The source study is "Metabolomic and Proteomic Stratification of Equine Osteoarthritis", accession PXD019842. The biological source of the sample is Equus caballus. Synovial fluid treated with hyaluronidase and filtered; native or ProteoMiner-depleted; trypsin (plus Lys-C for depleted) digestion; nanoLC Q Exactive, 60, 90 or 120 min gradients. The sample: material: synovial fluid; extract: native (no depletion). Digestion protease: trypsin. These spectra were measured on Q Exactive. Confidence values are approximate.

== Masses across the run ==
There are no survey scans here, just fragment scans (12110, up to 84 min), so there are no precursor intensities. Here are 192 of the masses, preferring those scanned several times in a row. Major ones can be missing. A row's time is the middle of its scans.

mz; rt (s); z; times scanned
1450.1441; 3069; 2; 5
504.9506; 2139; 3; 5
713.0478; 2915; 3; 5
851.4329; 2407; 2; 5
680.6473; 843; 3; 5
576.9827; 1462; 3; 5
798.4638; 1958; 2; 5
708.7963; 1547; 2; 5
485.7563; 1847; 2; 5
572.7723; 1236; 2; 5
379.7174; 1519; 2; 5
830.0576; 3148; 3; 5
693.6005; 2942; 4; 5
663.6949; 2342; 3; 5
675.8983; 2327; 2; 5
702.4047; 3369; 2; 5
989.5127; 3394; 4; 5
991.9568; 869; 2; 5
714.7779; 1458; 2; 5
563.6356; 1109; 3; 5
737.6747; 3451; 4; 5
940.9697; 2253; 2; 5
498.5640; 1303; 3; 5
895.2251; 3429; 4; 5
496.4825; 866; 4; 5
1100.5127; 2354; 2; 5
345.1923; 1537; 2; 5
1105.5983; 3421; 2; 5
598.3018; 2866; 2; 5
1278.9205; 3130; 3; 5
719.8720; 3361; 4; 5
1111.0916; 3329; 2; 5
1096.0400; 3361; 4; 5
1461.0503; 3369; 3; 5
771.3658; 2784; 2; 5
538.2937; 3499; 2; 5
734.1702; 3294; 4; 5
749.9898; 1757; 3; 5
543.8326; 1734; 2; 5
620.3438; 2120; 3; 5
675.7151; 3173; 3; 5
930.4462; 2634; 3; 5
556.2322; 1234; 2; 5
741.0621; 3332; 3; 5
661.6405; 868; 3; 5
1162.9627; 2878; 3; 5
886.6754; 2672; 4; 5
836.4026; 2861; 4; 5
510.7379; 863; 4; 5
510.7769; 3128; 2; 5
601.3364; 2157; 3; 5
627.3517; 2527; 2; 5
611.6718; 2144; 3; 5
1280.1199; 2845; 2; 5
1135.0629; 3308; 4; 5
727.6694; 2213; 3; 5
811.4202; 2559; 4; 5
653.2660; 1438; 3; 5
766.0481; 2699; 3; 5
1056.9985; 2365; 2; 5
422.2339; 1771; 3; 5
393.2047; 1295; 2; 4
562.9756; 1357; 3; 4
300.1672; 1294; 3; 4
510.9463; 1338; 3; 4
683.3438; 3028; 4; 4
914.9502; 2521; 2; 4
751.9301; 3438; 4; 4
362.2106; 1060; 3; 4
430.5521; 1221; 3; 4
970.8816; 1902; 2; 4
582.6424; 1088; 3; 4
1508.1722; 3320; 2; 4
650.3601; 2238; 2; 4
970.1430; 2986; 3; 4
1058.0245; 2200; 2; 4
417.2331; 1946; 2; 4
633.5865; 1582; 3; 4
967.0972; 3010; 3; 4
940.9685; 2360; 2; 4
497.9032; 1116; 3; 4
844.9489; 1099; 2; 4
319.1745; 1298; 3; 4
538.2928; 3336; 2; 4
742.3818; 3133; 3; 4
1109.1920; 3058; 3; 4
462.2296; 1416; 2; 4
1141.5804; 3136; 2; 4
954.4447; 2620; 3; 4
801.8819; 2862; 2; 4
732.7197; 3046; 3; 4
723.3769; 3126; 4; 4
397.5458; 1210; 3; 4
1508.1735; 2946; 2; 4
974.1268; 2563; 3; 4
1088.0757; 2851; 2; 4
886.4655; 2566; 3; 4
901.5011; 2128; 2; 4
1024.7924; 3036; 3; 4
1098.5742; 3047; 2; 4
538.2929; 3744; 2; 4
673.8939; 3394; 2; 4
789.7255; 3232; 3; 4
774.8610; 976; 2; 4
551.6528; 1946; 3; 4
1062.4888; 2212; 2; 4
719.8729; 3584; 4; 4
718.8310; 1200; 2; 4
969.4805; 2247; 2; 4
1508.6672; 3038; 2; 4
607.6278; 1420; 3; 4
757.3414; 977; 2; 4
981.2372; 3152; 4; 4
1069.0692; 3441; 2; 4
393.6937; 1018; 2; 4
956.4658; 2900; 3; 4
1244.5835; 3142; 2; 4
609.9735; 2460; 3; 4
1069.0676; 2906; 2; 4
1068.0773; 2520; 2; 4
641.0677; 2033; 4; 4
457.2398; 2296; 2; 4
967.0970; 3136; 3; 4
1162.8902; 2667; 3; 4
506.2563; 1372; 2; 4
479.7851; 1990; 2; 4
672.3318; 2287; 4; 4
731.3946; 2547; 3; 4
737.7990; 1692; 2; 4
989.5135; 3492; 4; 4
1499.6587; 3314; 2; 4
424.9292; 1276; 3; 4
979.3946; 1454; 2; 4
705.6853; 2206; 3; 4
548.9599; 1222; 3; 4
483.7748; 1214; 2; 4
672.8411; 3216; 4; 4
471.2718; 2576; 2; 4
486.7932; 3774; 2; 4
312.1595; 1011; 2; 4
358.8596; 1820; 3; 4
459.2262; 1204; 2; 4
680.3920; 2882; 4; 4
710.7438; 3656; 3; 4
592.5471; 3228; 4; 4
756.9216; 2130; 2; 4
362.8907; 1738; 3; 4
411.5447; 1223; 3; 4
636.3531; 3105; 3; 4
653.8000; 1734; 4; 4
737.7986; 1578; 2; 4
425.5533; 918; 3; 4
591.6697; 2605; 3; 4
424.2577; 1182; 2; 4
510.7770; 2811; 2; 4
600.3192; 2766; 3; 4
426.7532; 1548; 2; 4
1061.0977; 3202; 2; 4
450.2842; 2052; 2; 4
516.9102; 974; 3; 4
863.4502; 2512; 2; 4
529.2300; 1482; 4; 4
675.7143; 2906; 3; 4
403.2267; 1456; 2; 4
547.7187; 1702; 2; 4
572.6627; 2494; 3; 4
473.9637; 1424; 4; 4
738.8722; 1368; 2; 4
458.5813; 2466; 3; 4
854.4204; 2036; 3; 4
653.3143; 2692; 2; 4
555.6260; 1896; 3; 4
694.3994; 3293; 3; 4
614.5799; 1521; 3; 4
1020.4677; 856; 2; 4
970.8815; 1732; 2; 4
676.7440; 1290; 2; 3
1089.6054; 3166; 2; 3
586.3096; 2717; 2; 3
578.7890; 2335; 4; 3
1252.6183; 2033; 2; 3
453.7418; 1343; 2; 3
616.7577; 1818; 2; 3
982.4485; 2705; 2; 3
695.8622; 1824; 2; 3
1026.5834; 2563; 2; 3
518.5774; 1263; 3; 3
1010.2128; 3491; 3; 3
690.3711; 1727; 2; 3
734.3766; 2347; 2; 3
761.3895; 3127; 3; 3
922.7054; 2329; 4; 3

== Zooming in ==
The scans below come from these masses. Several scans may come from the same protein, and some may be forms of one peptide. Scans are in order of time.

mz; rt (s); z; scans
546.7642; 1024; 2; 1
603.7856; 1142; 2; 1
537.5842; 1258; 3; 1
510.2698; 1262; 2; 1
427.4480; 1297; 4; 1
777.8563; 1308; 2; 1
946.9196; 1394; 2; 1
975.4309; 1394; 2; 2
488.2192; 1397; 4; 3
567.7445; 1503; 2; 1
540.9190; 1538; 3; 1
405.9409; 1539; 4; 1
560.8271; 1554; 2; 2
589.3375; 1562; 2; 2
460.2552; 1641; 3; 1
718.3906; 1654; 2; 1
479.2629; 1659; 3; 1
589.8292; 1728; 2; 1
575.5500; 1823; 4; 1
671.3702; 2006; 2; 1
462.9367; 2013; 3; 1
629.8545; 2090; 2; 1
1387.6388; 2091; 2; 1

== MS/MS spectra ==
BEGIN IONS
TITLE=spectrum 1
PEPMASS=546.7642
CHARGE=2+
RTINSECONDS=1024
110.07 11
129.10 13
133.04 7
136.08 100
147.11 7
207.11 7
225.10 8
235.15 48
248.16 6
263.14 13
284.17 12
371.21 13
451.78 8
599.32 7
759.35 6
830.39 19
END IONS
Ions assigned: {"147.11": "y1", "284.17": "y2", "371.21": "y3", "599.32": "y5", "759.35": "y6", "830.39": "y7", "263.14": "b2", "129.10": "y1-H2O", "235.15": "a2", "225.10": "int. SH", "110.07": "imm(H)", "133.04": "imm(C(cam))", "136.08": "imm(Y)"}
Match: VYAC(+57.02)EVSHK, probability 99%

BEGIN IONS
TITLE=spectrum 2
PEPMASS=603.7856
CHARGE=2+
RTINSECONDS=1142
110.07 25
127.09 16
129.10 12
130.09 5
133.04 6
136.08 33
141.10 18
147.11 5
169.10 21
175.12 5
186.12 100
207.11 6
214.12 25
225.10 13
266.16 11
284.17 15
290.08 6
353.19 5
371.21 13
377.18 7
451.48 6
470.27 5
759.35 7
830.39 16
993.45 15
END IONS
Compared with scan 1, the neutral mass is about 114.04 Da heavier. Recurring here: scan 1's y1, y2, y3, y6 and y7. Shifted by that mass: that scan's b2 to 377.18 (b3 here).
Ions assigned: {"147.11": "y1", "284.17": "y2", "371.21": "y3", "470.27": "y4", "759.35": "y6", "830.39": "y7", "993.45": "y8", "214.12": "b2", "377.18": "b3", "129.10": "y1-H2O", "130.09": "y1-NH3", "266.16": "y2-H2O", "353.19": "y3-H2O", "186.12": "a2", "225.10": "int. SH", "290.08": "int. C(+57.02)E", "110.07": "imm(H)", "133.04": "imm(C(cam))", "136.08": "imm(Y)"}
Match: NVYAC(+57.02)EVSHK, probability 99%

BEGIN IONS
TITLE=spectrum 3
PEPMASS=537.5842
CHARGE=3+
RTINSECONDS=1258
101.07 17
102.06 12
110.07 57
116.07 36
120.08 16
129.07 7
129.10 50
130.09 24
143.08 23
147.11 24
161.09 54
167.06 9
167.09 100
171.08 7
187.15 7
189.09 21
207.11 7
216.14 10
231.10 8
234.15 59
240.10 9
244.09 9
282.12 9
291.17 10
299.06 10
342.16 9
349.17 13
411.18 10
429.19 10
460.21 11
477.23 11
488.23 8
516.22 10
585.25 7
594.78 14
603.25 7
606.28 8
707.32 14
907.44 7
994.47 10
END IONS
Ions assigned: {"147.11": "y1", "234.15": "y2", "349.17": "y3", "477.23": "y4", "606.28": "y5", "707.32": "y6", "907.44": "y8", "994.47": "y9", "594.78": "y10++", "189.09": "b2", "129.10": "y1-H2O", "130.09": "y1-NH3", "216.14": "y2-H2O", "460.21": "y4-NH3", "171.08": "b2-H2O", "161.09": "a2", "231.10": "int. TE", "244.09": "int. QD", "282.12": "int. H(+57.02)S", "342.16": "int. FH(+57.02)", "411.18": "int. SFH(+57.02)-H2O", "429.19": "int. SFH(+57.02)", "516.22": "int. SSFH(+57.02)", "101.07": "imm(Q)", "102.06": "imm(E)", "110.07": "imm(H)", "120.08": "imm(F)"}
Match: TSSFH(+57.02)SSLTEQDSK, probability 90%

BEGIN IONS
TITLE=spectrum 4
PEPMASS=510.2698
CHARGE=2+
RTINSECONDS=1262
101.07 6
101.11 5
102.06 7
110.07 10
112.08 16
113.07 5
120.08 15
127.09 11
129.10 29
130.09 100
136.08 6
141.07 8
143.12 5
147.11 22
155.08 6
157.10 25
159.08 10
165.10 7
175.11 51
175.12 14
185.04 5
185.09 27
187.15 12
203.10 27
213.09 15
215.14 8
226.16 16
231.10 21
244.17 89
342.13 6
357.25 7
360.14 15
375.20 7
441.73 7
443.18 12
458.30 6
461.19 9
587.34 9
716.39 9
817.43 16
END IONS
Ions assigned: {"147.11": "y1", "244.17": "y2", "357.25": "y3", "458.30": "y4", "587.34": "y5", "716.39": "y6", "817.43": "y7", "203.10": "b2", "129.10": "y1-H2O", "130.09": "y1-NH3", "226.16": "y2-H2O", "185.09": "b2-H2O", "175.11": "a2", "187.15": "int. TL-CO", "213.09": "int. TE-H2O", "215.14": "int. TL", "231.10": "int. TE", "342.13": "int. TEE-H2O", "360.14": "int. TEE", "461.19": "int. TTEE", "101.11": "imm(K)", "102.06": "imm(E)"}
Match: TTTEETLPK, probability 99%

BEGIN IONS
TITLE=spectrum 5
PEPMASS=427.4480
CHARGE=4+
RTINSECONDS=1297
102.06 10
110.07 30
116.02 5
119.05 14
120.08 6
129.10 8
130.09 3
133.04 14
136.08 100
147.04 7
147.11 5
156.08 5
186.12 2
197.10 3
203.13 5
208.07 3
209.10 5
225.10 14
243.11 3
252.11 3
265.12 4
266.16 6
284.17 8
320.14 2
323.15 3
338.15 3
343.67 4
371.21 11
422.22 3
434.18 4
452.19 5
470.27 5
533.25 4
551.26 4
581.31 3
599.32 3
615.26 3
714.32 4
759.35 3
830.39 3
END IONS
Compared with scan 2, the neutral mass is about 500.21 Da heavier. Recurring here: that scan's y1, y2, y3, y4, y6 and y7. Shifted by that mass: scan 2's b2 to 714.32 (b6 here).
Ions assigned: {"147.11": "y1", "284.17": "y2", "371.21": "y3", "470.27": "y4", "599.32": "y5", "759.35": "y6", "830.39": "y7", "615.26": "b5", "714.32": "b6", "129.10": "y1-H2O", "130.09": "y1-NH3", "266.16": "y2-H2O", "581.31": "y5-H2O", "265.12": "a2", "197.10": "int. SH-CO", "209.10": "int. AH", "225.10": "int. SH", "252.11": "int. HN", "320.14": "int. EAH-H2O", "323.15": "int. AHN", "338.15": "int. EAH", "422.22": "int. AHNV", "452.19": "int. EAHN", "102.06": "imm(E)", "110.07": "imm(H)", "133.04": "imm(C(cam))", "136.08": "imm(Y)"}
Match: YEAHNVYAC(+57.02)EVSHK, probability 99%

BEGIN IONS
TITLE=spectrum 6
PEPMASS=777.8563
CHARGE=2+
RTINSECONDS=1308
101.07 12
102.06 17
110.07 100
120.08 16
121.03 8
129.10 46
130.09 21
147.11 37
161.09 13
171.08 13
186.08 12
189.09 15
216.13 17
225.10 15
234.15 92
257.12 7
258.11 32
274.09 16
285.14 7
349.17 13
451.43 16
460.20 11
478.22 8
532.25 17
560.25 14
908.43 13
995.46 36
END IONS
Compared with scan 3, this peptide measures about 56.03 Da lighter. Shared peaks include that scan's b2, y1, y2 and y3.
Ions assigned: {"147.11": "y1", "234.15": "y2", "349.17": "y3", "478.22": "y4", "908.43": "y8", "995.46": "y9", "189.09": "b2", "560.25": "b5", "129.10": "y1-H2O", "130.09": "y1-NH3", "216.13": "y2-H2O", "460.20": "y4-H2O", "171.08": "b2-H2O", "258.11": "b3-H2O", "161.09": "a2", "532.25": "a5", "225.10": "int. HS", "285.14": "int. FH", "102.06": "imm(E)", "110.07": "imm(H)", "120.08": "imm(F)"}
Match: TSSFHSSLTEQ(+0.98)DSK, probability 98%

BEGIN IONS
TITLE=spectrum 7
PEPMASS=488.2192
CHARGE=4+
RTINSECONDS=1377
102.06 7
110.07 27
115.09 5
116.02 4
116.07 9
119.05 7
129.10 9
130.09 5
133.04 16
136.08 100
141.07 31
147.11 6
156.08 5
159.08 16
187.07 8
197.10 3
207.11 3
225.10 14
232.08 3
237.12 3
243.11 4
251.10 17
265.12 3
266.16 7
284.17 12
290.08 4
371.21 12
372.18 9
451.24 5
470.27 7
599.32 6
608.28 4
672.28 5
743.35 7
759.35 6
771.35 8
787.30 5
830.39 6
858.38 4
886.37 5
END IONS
Ions assigned: {"147.11": "y1", "284.17": "y2", "371.21": "y3", "470.27": "y4", "599.32": "y5", "759.35": "y6", "830.39": "y7", "187.07": "b2", "129.10": "y1-H2O", "130.09": "y1-NH3", "266.16": "y2-H2O", "159.08": "a2", "197.10": "int. SH-CO", "225.10": "int. SH", "232.08": "int. AC(+57.02)", "290.08": "int. C(+57.02)E", "102.06": "imm(E)", "110.07": "imm(H)", "133.04": "imm(C(cam))", "136.08": "imm(Y)"}
Match: ADYEAH(+57.02)NVYAC(+57.02)EVSHK, probability 45% or ADYE(+57.02)AHNVYAC(+57.02)EVSHK, probability 10% or (+57.02)-ADYEAHNVYAC(+57.02)EVSHK, probability 10%

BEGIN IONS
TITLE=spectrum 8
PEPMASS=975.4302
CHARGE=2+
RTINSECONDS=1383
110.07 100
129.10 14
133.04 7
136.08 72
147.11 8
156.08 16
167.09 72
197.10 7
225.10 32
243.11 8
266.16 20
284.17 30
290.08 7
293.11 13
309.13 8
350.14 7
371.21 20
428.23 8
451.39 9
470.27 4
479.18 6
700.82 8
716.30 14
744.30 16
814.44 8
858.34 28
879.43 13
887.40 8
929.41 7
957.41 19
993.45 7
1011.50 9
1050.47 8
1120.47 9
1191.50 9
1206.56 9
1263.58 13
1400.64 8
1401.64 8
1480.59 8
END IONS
Compared with scan 5, this peptide measures about 243.08 Da heavier. Shared peaks include scan 5's y1, y2, y3 and y4. Moved by the same mass: that scan's b5 to 858.34 (b7 here), b6 to 957.41 (b8 here).
Ions assigned: {"147.11": "y1", "284.17": "y2", "371.21": "y3", "470.27": "y4", "993.45": "y8", "1206.56": "y10", "1400.64": "y11", "700.82": "y11++", "350.14": "b3", "479.18": "b4", "744.30": "b6", "858.34": "b7", "957.41": "b8", "1120.47": "b9", "1191.50": "b10", "1480.59": "b12", "129.10": "y1-H2O", "266.16": "y2-H2O", "716.30": "a6", "929.41": "a8", "197.10": "int. SH-CO", "225.10": "int. SH", "290.08": "int. C(+57.02)E", "293.11": "int. YE", "309.13": "int. H(+57.02)N", "110.07": "imm(H)", "133.04": "imm(C(cam))", "136.08": "imm(Y)", "1401.64": "y11 isotope"}
Match: ADYEAH(+57.02)NVYAC(+57.02)EVSHK, probability 90%

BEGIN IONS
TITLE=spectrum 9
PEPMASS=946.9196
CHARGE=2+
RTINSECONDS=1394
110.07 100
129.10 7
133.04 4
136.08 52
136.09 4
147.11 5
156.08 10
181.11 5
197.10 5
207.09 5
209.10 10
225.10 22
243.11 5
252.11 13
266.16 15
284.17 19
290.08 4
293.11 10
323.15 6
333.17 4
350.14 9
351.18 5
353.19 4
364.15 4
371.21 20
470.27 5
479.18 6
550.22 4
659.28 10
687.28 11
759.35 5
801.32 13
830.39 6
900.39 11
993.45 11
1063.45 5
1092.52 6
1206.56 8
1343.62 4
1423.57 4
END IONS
Against scan 8, the neutral mass is about 57.02 Da lighter. The peaks in common include scan 8's b3, b4, y1, y2, y3, y4, y8 and y10. Moved by the same mass: that scan's b6 to 687.28, b7 to 801.32, b8 to 900.39, b9 to 1063.45, b12 to 1423.57.
Ions assigned: {"147.11": "y1", "284.17": "y2", "371.21": "y3", "470.27": "y4", "759.35": "y6", "830.39": "y7", "993.45": "y8", "1092.52": "y9", "1206.56": "y10", "1343.62": "y11", "350.14": "b3", "479.18": "b4", "550.22": "b5", "687.28": "b6", "801.32": "b7", "900.39": "b8", "1063.45": "b9", "1423.57": "b12", "129.10": "y1-H2O", "266.16": "y2-H2O", "353.19": "y3-H2O", "659.28": "a6", "181.11": "int. AH-CO", "197.10": "int. SH-CO", "207.09": "int. SH-H2O", "209.10": "int. AH", "225.10": "int. SH", "252.11": "int. HN", "290.08": "int. C(+57.02)E", "293.11": "int. YE", "323.15": "int. AHN", "351.18": "int. HNV", "364.15": "int. YEA", "110.07": "imm(H)", "133.04": "imm(C(cam))", "136.08": "imm(Y)"}
Match: ADYEAHNVYAC(+57.02)EVSHK, probability 99%

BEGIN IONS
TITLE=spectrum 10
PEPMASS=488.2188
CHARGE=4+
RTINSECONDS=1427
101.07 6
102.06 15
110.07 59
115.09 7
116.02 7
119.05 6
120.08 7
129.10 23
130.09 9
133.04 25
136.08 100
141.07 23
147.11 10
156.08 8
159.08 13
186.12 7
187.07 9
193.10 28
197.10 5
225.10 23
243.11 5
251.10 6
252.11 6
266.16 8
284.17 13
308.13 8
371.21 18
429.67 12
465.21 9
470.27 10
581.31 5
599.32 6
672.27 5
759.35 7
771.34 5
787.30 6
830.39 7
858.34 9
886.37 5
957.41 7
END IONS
Ions assigned: {"147.11": "y1", "284.17": "y2", "371.21": "y3", "470.27": "y4", "599.32": "y5", "759.35": "y6", "830.39": "y7", "187.07": "b2", "858.34": "b7", "429.67": "b7++", "957.41": "b8", "129.10": "y1-H2O", "130.09": "y1-NH3", "266.16": "y2-H2O", "581.31": "y5-H2O", "159.08": "a2", "197.10": "int. SH-CO", "225.10": "int. SH", "102.06": "imm(E)", "110.07": "imm(H)", "133.04": "imm(C(cam))", "136.08": "imm(Y)"}
Match: ADYEAH(+57.02)NVYAC(+57.02)EVSHK, probability 50% or ADYE(+57.02)AHNVYAC(+57.02)EVSHK, probability 10% or (+57.02)-ADYEAHNVYAC(+57.02)EVSHK, probability 10%

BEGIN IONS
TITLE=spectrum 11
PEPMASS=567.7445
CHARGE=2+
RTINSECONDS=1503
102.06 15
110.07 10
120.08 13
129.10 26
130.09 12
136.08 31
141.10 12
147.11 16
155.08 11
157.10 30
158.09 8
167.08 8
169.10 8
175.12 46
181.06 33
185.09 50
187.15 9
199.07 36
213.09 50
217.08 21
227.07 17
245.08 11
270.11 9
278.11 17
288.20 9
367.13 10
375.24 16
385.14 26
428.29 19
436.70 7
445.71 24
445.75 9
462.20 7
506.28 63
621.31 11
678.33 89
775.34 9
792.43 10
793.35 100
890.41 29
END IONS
Ions assigned: {"175.12": "y1", "288.20": "y2", "375.24": "y3", "506.28": "y4", "621.31": "y5", "678.33": "y6", "793.35": "y7", "890.41": "y8", "445.71": "y8++", "245.08": "b2", "158.09": "y1-NH3", "775.34": "y7-H2O", "436.70": "y8-H2O++", "227.07": "b2-H2O", "102.06": "a1", "217.08": "a2", "185.09": "int. DP-CO", "213.09": "int. DP", "270.11": "int. PDG", "385.14": "int. DPDG"}
Match: EDPDGDMSIR, probability 99%

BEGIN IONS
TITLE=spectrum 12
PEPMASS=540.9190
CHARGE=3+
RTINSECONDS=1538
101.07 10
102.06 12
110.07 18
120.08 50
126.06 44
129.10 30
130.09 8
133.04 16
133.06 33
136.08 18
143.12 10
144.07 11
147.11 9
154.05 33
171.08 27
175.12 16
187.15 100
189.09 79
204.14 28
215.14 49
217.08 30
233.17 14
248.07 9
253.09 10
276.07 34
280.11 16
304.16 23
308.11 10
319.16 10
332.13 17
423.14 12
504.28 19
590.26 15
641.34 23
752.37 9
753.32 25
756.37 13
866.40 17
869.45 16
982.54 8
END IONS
Ions assigned: {"147.11": "y1", "204.14": "y2", "319.16": "y3", "504.28": "y5", "641.34": "y6", "756.37": "y7", "869.45": "y8", "982.54": "y9", "217.08": "b2", "129.10": "y1-H2O", "130.09": "y1-NH3", "189.09": "a2", "423.14": "int. DC(+57.02)F", "102.06": "imm(E)", "110.07": "imm(H)", "120.08": "imm(F)", "133.04": "imm(C(cam))"}
Match: SEDC(+57.02)FILDHGKDGK, probability 99%

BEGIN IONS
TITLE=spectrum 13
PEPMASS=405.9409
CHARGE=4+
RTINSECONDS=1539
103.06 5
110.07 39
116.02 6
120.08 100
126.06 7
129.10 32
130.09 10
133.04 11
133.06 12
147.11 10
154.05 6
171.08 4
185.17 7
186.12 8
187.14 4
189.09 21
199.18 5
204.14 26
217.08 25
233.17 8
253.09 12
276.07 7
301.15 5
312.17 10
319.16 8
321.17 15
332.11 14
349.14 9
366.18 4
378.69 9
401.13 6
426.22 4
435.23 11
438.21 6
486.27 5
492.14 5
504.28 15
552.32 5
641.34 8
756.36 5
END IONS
The same neutral mass as scan 12, at another charge and at about the same time. The peaks in common include that scan's b2, y1, y2, y3, y5, y6 and y7.
Ions assigned: {"147.11": "y1", "204.14": "y2", "319.16": "y3", "504.28": "y5", "641.34": "y6", "321.17": "y6++", "756.36": "y7", "378.69": "y7++", "435.23": "y8++", "217.08": "b2", "332.11": "b3", "492.14": "b4", "129.10": "y1-H2O", "130.09": "y1-NH3", "186.12": "y2-H2O", "301.15": "y3-H2O", "486.27": "y5-H2O", "312.17": "y6-H2O++", "426.22": "y8-H2O++", "189.09": "a2", "253.09": "int. DH", "276.07": "int. DC(+57.02)", "366.18": "int. LDH", "438.21": "int. DHGK", "110.07": "imm(H)", "120.08": "imm(F)", "133.04": "imm(C(cam))"}
Match: SEDC(+57.02)FILDHGKDGK, probability 99%

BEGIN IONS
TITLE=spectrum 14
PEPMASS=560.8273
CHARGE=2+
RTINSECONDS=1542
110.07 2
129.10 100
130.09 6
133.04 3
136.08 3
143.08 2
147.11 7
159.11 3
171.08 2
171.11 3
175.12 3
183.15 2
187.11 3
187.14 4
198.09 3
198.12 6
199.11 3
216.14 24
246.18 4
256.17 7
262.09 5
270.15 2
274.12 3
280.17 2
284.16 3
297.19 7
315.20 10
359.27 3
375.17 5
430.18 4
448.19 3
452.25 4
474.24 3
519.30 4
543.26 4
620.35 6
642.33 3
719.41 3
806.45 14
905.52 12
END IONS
Ions assigned: {"147.11": "y1", "246.18": "y2", "359.27": "y3", "519.30": "y4", "620.35": "y5", "719.41": "y6", "806.45": "y7", "905.52": "y8", "216.14": "b2", "315.20": "b3", "129.10": "y1-H2O", "130.09": "y1-NH3", "198.12": "b2-H2O", "199.11": "b2-NH3", "297.19": "b3-H2O", "375.17": "int. TC(+57.02)L", "448.19": "int. SVTC(+57.02)", "474.24": "int. VTC(+57.02)L", "133.04": "imm(C(cam))"}
Match: SKVSVTC(+57.02)LVK, probability 99%

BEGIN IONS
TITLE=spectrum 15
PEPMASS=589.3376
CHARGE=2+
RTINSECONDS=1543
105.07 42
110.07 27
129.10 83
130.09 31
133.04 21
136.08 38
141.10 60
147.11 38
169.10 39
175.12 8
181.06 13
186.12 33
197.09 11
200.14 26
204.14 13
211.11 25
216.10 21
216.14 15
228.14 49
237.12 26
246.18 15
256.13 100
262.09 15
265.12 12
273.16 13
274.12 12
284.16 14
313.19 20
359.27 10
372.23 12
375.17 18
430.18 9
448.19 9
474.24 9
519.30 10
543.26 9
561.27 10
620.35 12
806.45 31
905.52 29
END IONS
Ions assigned: {"147.11": "y1", "246.18": "y2", "359.27": "y3", "519.30": "y4", "620.35": "y5", "806.45": "y7", "905.52": "y8", "273.16": "b2", "372.23": "b3", "129.10": "y1-H2O", "130.09": "y1-NH3", "256.13": "b2-NH3", "375.17": "int. TC(+57.02)L", "448.19": "int. SVTC(+57.02)", "474.24": "int. VTC(+57.02)L", "133.04": "imm(C(cam))"}
Match: (+57.02)-SKVSVTC(+57.02)LVK, probability 45% or SK(+57.02)VSVTC(+57.02)LVK, probability 25%

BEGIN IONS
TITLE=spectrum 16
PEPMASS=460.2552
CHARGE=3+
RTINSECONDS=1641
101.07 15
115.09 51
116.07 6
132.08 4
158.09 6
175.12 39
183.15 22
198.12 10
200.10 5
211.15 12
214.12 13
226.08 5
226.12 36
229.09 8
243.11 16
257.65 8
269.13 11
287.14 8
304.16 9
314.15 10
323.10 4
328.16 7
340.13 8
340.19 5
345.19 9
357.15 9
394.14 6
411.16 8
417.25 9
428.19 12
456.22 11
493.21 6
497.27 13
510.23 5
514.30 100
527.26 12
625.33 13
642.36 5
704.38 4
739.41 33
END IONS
Ions assigned: {"175.12": "y1", "304.16": "y2", "417.25": "y3", "514.30": "y4", "257.65": "y4++", "642.36": "y5", "739.41": "y6", "214.12": "b2", "328.16": "b3", "456.22": "b4", "527.26": "b5", "158.09": "y1-NH3", "287.14": "y2-NH3", "497.27": "y4-NH3", "625.33": "y5-NH3", "510.23": "b5-NH3", "183.15": "int. LP-CO", "198.12": "int. PQ-CO", "200.10": "int. QA", "211.15": "int. LP", "226.12": "int. PQ", "229.09": "int. NN", "243.11": "int. NQ", "314.15": "int. NQA", "340.19": "int. PIE", "357.15": "int. NNQ", "428.19": "int. NNQA", "101.07": "imm(Q)"}
Match: VNNQALPQPIER, probability 99%

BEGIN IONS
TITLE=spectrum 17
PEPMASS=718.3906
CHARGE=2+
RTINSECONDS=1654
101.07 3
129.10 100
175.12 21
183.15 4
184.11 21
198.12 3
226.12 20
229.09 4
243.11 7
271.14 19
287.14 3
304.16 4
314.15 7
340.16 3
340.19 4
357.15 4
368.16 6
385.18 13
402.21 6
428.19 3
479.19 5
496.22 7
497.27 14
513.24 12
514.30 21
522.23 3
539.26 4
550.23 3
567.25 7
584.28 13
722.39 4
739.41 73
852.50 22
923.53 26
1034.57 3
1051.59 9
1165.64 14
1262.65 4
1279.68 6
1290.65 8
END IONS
Relative to scan 16, the neutral mass is about 57.02 Da heavier. The peaks in common include scan 16's y1, y2, y4 and y6. Moved by the same mass: scan 16's b2 to 271.14, b3 to 385.18, b4 to 513.24, b5 to 584.28.
Ions assigned: {"175.12": "y1", "304.16": "y2", "514.30": "y4", "739.41": "y6", "852.50": "y7", "923.53": "y8", "1051.59": "y9", "1165.64": "y10", "1279.68": "y11", "271.14": "b2", "385.18": "b3", "513.24": "b4", "584.28": "b5", "287.14": "y2-NH3", "497.27": "y4-NH3", "722.39": "y6-NH3", "1034.57": "y9-NH3", "1262.65": "y11-NH3", "368.16": "b3-NH3", "496.22": "b4-NH3", "567.25": "b5-NH3", "129.10": "a1", "198.12": "int. PQ-CO", "226.12": "int. PQ", "229.09": "int. NN", "243.11": "int. NQ", "314.15": "int. NQA", "340.19": "int. PIE", "357.15": "int. NNQ", "428.19": "int. NNQA", "101.07": "imm(Q)"}
Match: (+57.02)-VNNQALPQPIER, probability 80%

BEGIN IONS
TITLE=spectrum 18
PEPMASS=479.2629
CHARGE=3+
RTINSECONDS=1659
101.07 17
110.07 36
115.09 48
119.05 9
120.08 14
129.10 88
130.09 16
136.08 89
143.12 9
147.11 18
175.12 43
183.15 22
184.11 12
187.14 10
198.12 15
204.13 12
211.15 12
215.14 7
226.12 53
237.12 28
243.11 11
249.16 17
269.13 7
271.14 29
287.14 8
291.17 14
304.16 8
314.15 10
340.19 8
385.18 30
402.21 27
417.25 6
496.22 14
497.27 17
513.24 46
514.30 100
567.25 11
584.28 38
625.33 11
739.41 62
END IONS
Against scan 16, this peptide measures about 57.02 Da heavier. Recurring here: that scan's y1, y2, y3, y4 and y6. Shifted by that mass: scan 16's b2 to 271.14, b3 to 385.18, b4 to 513.24, b5 to 584.28.
Ions assigned: {"175.12": "y1", "304.16": "y2", "417.25": "y3", "514.30": "y4", "739.41": "y6", "271.14": "b2", "385.18": "b3", "513.24": "b4", "584.28": "b5", "287.14": "y2-NH3", "497.27": "y4-NH3", "625.33": "y5-NH3", "496.22": "b4-NH3", "567.25": "b5-NH3", "129.10": "a1", "183.15": "int. LP-CO", "198.12": "int. PQ-CO", "211.15": "int. LP", "226.12": "int. PQ", "243.11": "int. NQ", "314.15": "int. NQA", "340.19": "int. PIE", "101.07": "imm(Q)"}
Match: (+57.02)-VNNQALPQPIER, probability 75%

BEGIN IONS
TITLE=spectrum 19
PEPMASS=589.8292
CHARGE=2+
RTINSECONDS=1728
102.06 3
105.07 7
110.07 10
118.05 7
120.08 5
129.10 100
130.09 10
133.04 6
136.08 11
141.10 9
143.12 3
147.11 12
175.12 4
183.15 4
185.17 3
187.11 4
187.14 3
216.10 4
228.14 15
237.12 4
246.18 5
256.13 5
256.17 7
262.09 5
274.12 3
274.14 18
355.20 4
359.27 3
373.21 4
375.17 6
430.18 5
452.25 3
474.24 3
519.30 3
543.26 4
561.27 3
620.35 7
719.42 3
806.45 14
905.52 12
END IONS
Against scan 14, the neutral mass is about 58.00 Da heavier. The peaks in common include scan 14's y1, y2, y3, y4, y5, y6, y7 and y8. Moved by the same mass: scan 14's b2 to 274.14, b3 to 373.21.
Ions assigned: {"147.11": "y1", "246.18": "y2", "359.27": "y3", "519.30": "y4", "620.35": "y5", "719.42": "y6", "806.45": "y7", "905.52": "y8", "274.14": "b2", "373.21": "b3", "129.10": "y1-H2O", "130.09": "y1-NH3", "256.13": "b2-H2O", "355.20": "b3-H2O", "375.17": "int. TC(+57.02)L", "474.24": "int. VTC(+57.02)L", "133.04": "imm(C(cam))"}
Match: SK(+58.01)VSVTC(+57.02)LVK, probability 70% or (+58.01)-SKVSVTC(+57.02)LVK, probability 5%

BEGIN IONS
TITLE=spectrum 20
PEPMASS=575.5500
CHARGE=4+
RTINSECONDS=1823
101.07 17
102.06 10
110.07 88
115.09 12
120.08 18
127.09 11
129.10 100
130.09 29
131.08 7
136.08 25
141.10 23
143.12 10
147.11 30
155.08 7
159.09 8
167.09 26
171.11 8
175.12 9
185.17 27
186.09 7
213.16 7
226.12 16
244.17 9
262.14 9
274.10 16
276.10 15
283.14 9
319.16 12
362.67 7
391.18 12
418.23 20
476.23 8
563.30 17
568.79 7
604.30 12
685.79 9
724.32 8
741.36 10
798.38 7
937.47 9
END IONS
Ions assigned: {"147.11": "y1", "262.14": "y2", "319.16": "y3", "418.23": "y4", "604.30": "y6", "741.36": "y7", "568.79": "y11++", "391.18": "b6++", "476.23": "b8++", "129.10": "y1-H2O", "130.09": "y1-NH3", "724.32": "y7-NH3", "362.67": "y7-NH3++", "283.14": "int. GPQ", "101.07": "imm(Q)", "102.06": "imm(E)", "110.07": "imm(H)"}
Match: KAEEEH(+57.02)LGVLGPQLHADVGDK, probability 15% or (+57.02)-KAEEEHLGVLGPQLHADVGDK, probability 5% or KAEEEHLGVLGPQLH(+57.02)ADVGDK, probability 5%

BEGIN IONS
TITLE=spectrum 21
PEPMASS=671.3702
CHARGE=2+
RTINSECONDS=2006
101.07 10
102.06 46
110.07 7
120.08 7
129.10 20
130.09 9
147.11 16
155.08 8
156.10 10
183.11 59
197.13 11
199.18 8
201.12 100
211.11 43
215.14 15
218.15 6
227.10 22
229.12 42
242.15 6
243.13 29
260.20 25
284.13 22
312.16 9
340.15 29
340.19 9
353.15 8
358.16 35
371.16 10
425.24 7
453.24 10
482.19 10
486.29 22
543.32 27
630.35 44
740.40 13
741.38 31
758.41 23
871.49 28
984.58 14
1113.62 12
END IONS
Ions assigned: {"147.11": "y1", "260.20": "y2", "486.29": "y4", "543.32": "y5", "630.35": "y6", "758.41": "y7", "871.49": "y8", "984.58": "y9", "1113.62": "y10", "229.12": "b2", "358.16": "b3", "129.10": "y1-H2O", "130.09": "y1-NH3", "740.40": "y7-H2O", "741.38": "y7-NH3", "211.11": "b2-H2O", "340.15": "b3-H2O", "453.24": "b4-H2O", "102.06": "a1", "201.12": "a2", "155.08": "int. GP", "215.14": "int. Q(+0.98)L-CO", "227.10": "int. PE", "242.15": "int. IQ", "243.13": "int. Q(+0.98)L", "284.13": "int. GPE", "340.19": "int. PEL", "371.16": "int. SGPE", "101.07": "imm(Q)"}
Match: EVQ(+0.98)LIQSGPELK, probability 99%

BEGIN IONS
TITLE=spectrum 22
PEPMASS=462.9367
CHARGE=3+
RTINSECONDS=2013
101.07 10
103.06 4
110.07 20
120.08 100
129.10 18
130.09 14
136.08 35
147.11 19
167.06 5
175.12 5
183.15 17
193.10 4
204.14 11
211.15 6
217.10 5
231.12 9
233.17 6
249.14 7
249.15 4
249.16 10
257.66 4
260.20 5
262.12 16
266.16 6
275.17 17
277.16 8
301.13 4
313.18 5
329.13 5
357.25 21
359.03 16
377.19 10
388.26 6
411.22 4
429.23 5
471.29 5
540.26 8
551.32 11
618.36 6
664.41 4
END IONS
Ions assigned: {"147.11": "y1", "260.20": "y2", "357.25": "y3", "471.29": "y4", "618.36": "y5", "266.16": "b2", "429.23": "b3", "129.10": "y1-H2O", "130.09": "y1-NH3", "249.14": "b2-NH3", "411.22": "b3-H2O", "183.15": "int. PI-CO", "211.15": "int. PI", "249.16": "int. YL-CO", "262.12": "int. FN", "277.16": "int. YL", "301.13": "int. HY", "101.07": "imm(Q)", "110.07": "imm(H)", "120.08": "imm(F)", "136.08": "imm(Y)"}
Match: KHYLQVFNPIK, probability 99%

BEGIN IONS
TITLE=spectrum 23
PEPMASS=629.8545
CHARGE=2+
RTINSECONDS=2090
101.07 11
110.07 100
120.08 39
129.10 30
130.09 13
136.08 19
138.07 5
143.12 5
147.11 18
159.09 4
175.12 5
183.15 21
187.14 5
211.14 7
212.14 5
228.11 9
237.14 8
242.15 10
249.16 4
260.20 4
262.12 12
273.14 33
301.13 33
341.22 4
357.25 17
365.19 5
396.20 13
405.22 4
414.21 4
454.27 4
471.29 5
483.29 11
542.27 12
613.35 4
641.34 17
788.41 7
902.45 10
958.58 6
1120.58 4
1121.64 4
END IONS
Against scan 22, the neutral mass is about 128.09 Da lighter. The peaks in common include that scan's y1, y2, y3 and y4. Moved by the same mass: that scan's b3 to 301.13 (b2 here).
Ions assigned: {"147.11": "y1", "260.20": "y2", "357.25": "y3", "471.29": "y4", "958.58": "y8", "1121.64": "y9", "301.13": "b2", "414.21": "b3", "542.27": "b4", "641.34": "b5", "788.41": "b6", "902.45": "b7", "129.10": "y1-H2O", "130.09": "y1-NH3", "454.27": "y4-NH3", "396.20": "b3-H2O", "273.14": "a2", "613.35": "a5", "183.15": "int. PI-CO", "211.14": "int. PI", "242.15": "int. LQ", "262.12": "int. FN", "341.22": "int. LQV", "405.22": "int. YLQ", "101.07": "imm(Q)", "110.07": "imm(H)", "120.08": "imm(F)", "136.08": "imm(Y)"}
Match: HYLQVFNPIK, probability 99%

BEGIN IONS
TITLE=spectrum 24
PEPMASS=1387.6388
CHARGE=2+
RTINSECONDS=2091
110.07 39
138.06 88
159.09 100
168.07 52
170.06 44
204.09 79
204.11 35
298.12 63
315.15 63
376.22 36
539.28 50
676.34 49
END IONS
Ions assigned: {"376.22": "y3", "539.28": "y4", "676.34": "y5", "315.15": "b2", "298.12": "b2-NH3", "110.07": "imm(H)", "159.09": "imm(W)"}
Match: WQQGTTFTC(+57.02)GVMHEALHNHYTQK, probability 60%

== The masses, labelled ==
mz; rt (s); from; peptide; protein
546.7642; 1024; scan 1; VYAC(+57.02)EVSHK; Ig-like domain-containing protein (A0A3Q2LJM7)
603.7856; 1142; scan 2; NVYAC(+57.02)EVSHK; Ig-like domain-containing protein (A0A3Q2LJM7)
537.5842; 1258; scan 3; TSSFH(+57.02)SSLTEQDSK; Ig-like domain-containing protein (A0A3Q2LJM7)
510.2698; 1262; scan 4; TTTEETLPK; ADID
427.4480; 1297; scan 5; YEAHNVYAC(+57.02)EVSHK; Ig-like domain-containing protein (A0A3Q2LJM7)
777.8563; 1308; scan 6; TSSFHSSLTEQ(+0.98)DSK; Ig-like domain-containing protein (A0A3Q2LJM7)
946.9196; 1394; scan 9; ADYEAHNVYAC(+57.02)EVSHK; Ig-like domain-containing protein (A0A3Q2LJM7)
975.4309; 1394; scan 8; ADYEAH(+57.02)NVYAC(+57.02)EVSHK; Ig-like domain-containing protein (A0A3Q2LJM7)
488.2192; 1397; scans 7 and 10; ADYEAH(+57.02)NVYAC(+57.02)EVSHK (only a guess); Ig-like domain-containing protein (A0A3Q2LJM7), if the peptide is right
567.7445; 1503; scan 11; EDPDGDMSIR; SERPINA6
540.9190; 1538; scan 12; SEDC(+57.02)FILDHGKDGK; GSN
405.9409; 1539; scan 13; SEDC(+57.02)FILDHGKDGK; GSN
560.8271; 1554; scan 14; SKVSVTC(+57.02)LVK; IGHM
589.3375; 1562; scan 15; (+57.02)-SKVSVTC(+57.02)LVK (only a guess); IGHM, if the peptide is right
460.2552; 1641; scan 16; VNNQALPQPIER; IGHM
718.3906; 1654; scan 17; (+57.02)-VNNQALPQPIER (uncertain); IGHM, if the peptide is right
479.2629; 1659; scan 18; (+57.02)-VNNQALPQPIER (uncertain); IGHM, if the peptide is right
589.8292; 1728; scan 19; SK(+58.01)VSVTC(+57.02)LVK (uncertain); IGHM, if the peptide is right
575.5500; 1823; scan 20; KAEEEH(+57.02)LGVLGPQLHADVGDK (only a guess); Ceruloplasmin (F6PQ46), if the peptide is right
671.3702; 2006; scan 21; EVQ(+0.98)LIQSGPELK; Ig-like domain-containing protein (A0A3Q2H306)
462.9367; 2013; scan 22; KHYLQVFNPIK; Ceruloplasmin (F6PQ46)
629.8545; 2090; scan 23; HYLQVFNPIK; Ceruloplasmin (F6PQ46)
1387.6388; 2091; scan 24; WQQGTTFTC(+57.02)GVMHEALHNHYTQK (uncertain); a variant or close relative of IGHM, if the peptide is right

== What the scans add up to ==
- Scans 1, 2, 3, 5, 6, 8 and 9: 5 peptides of Ig-like domain-containing protein (A0A3Q2LJM7). These scans cover residues 86-99 and 114-129 of its 144 residues. Scans 7 and 10 may belong here too.
- Scans 14 and 16: 2 peptides of Immunoglobulin heavy constant mu (IGHM, A0A3Q2I9S7). These scans cover residues 239-250 and 277-286 of its 453 residues. Scans 15, 17, 18, 19 and 24 may belong here too.
- Scans 22 and 23: 2 peptides of Ceruloplasmin (CP, F6PQ46). These scans cover residues 900-910 of its 1066 residues. Scan 20 may belong here too.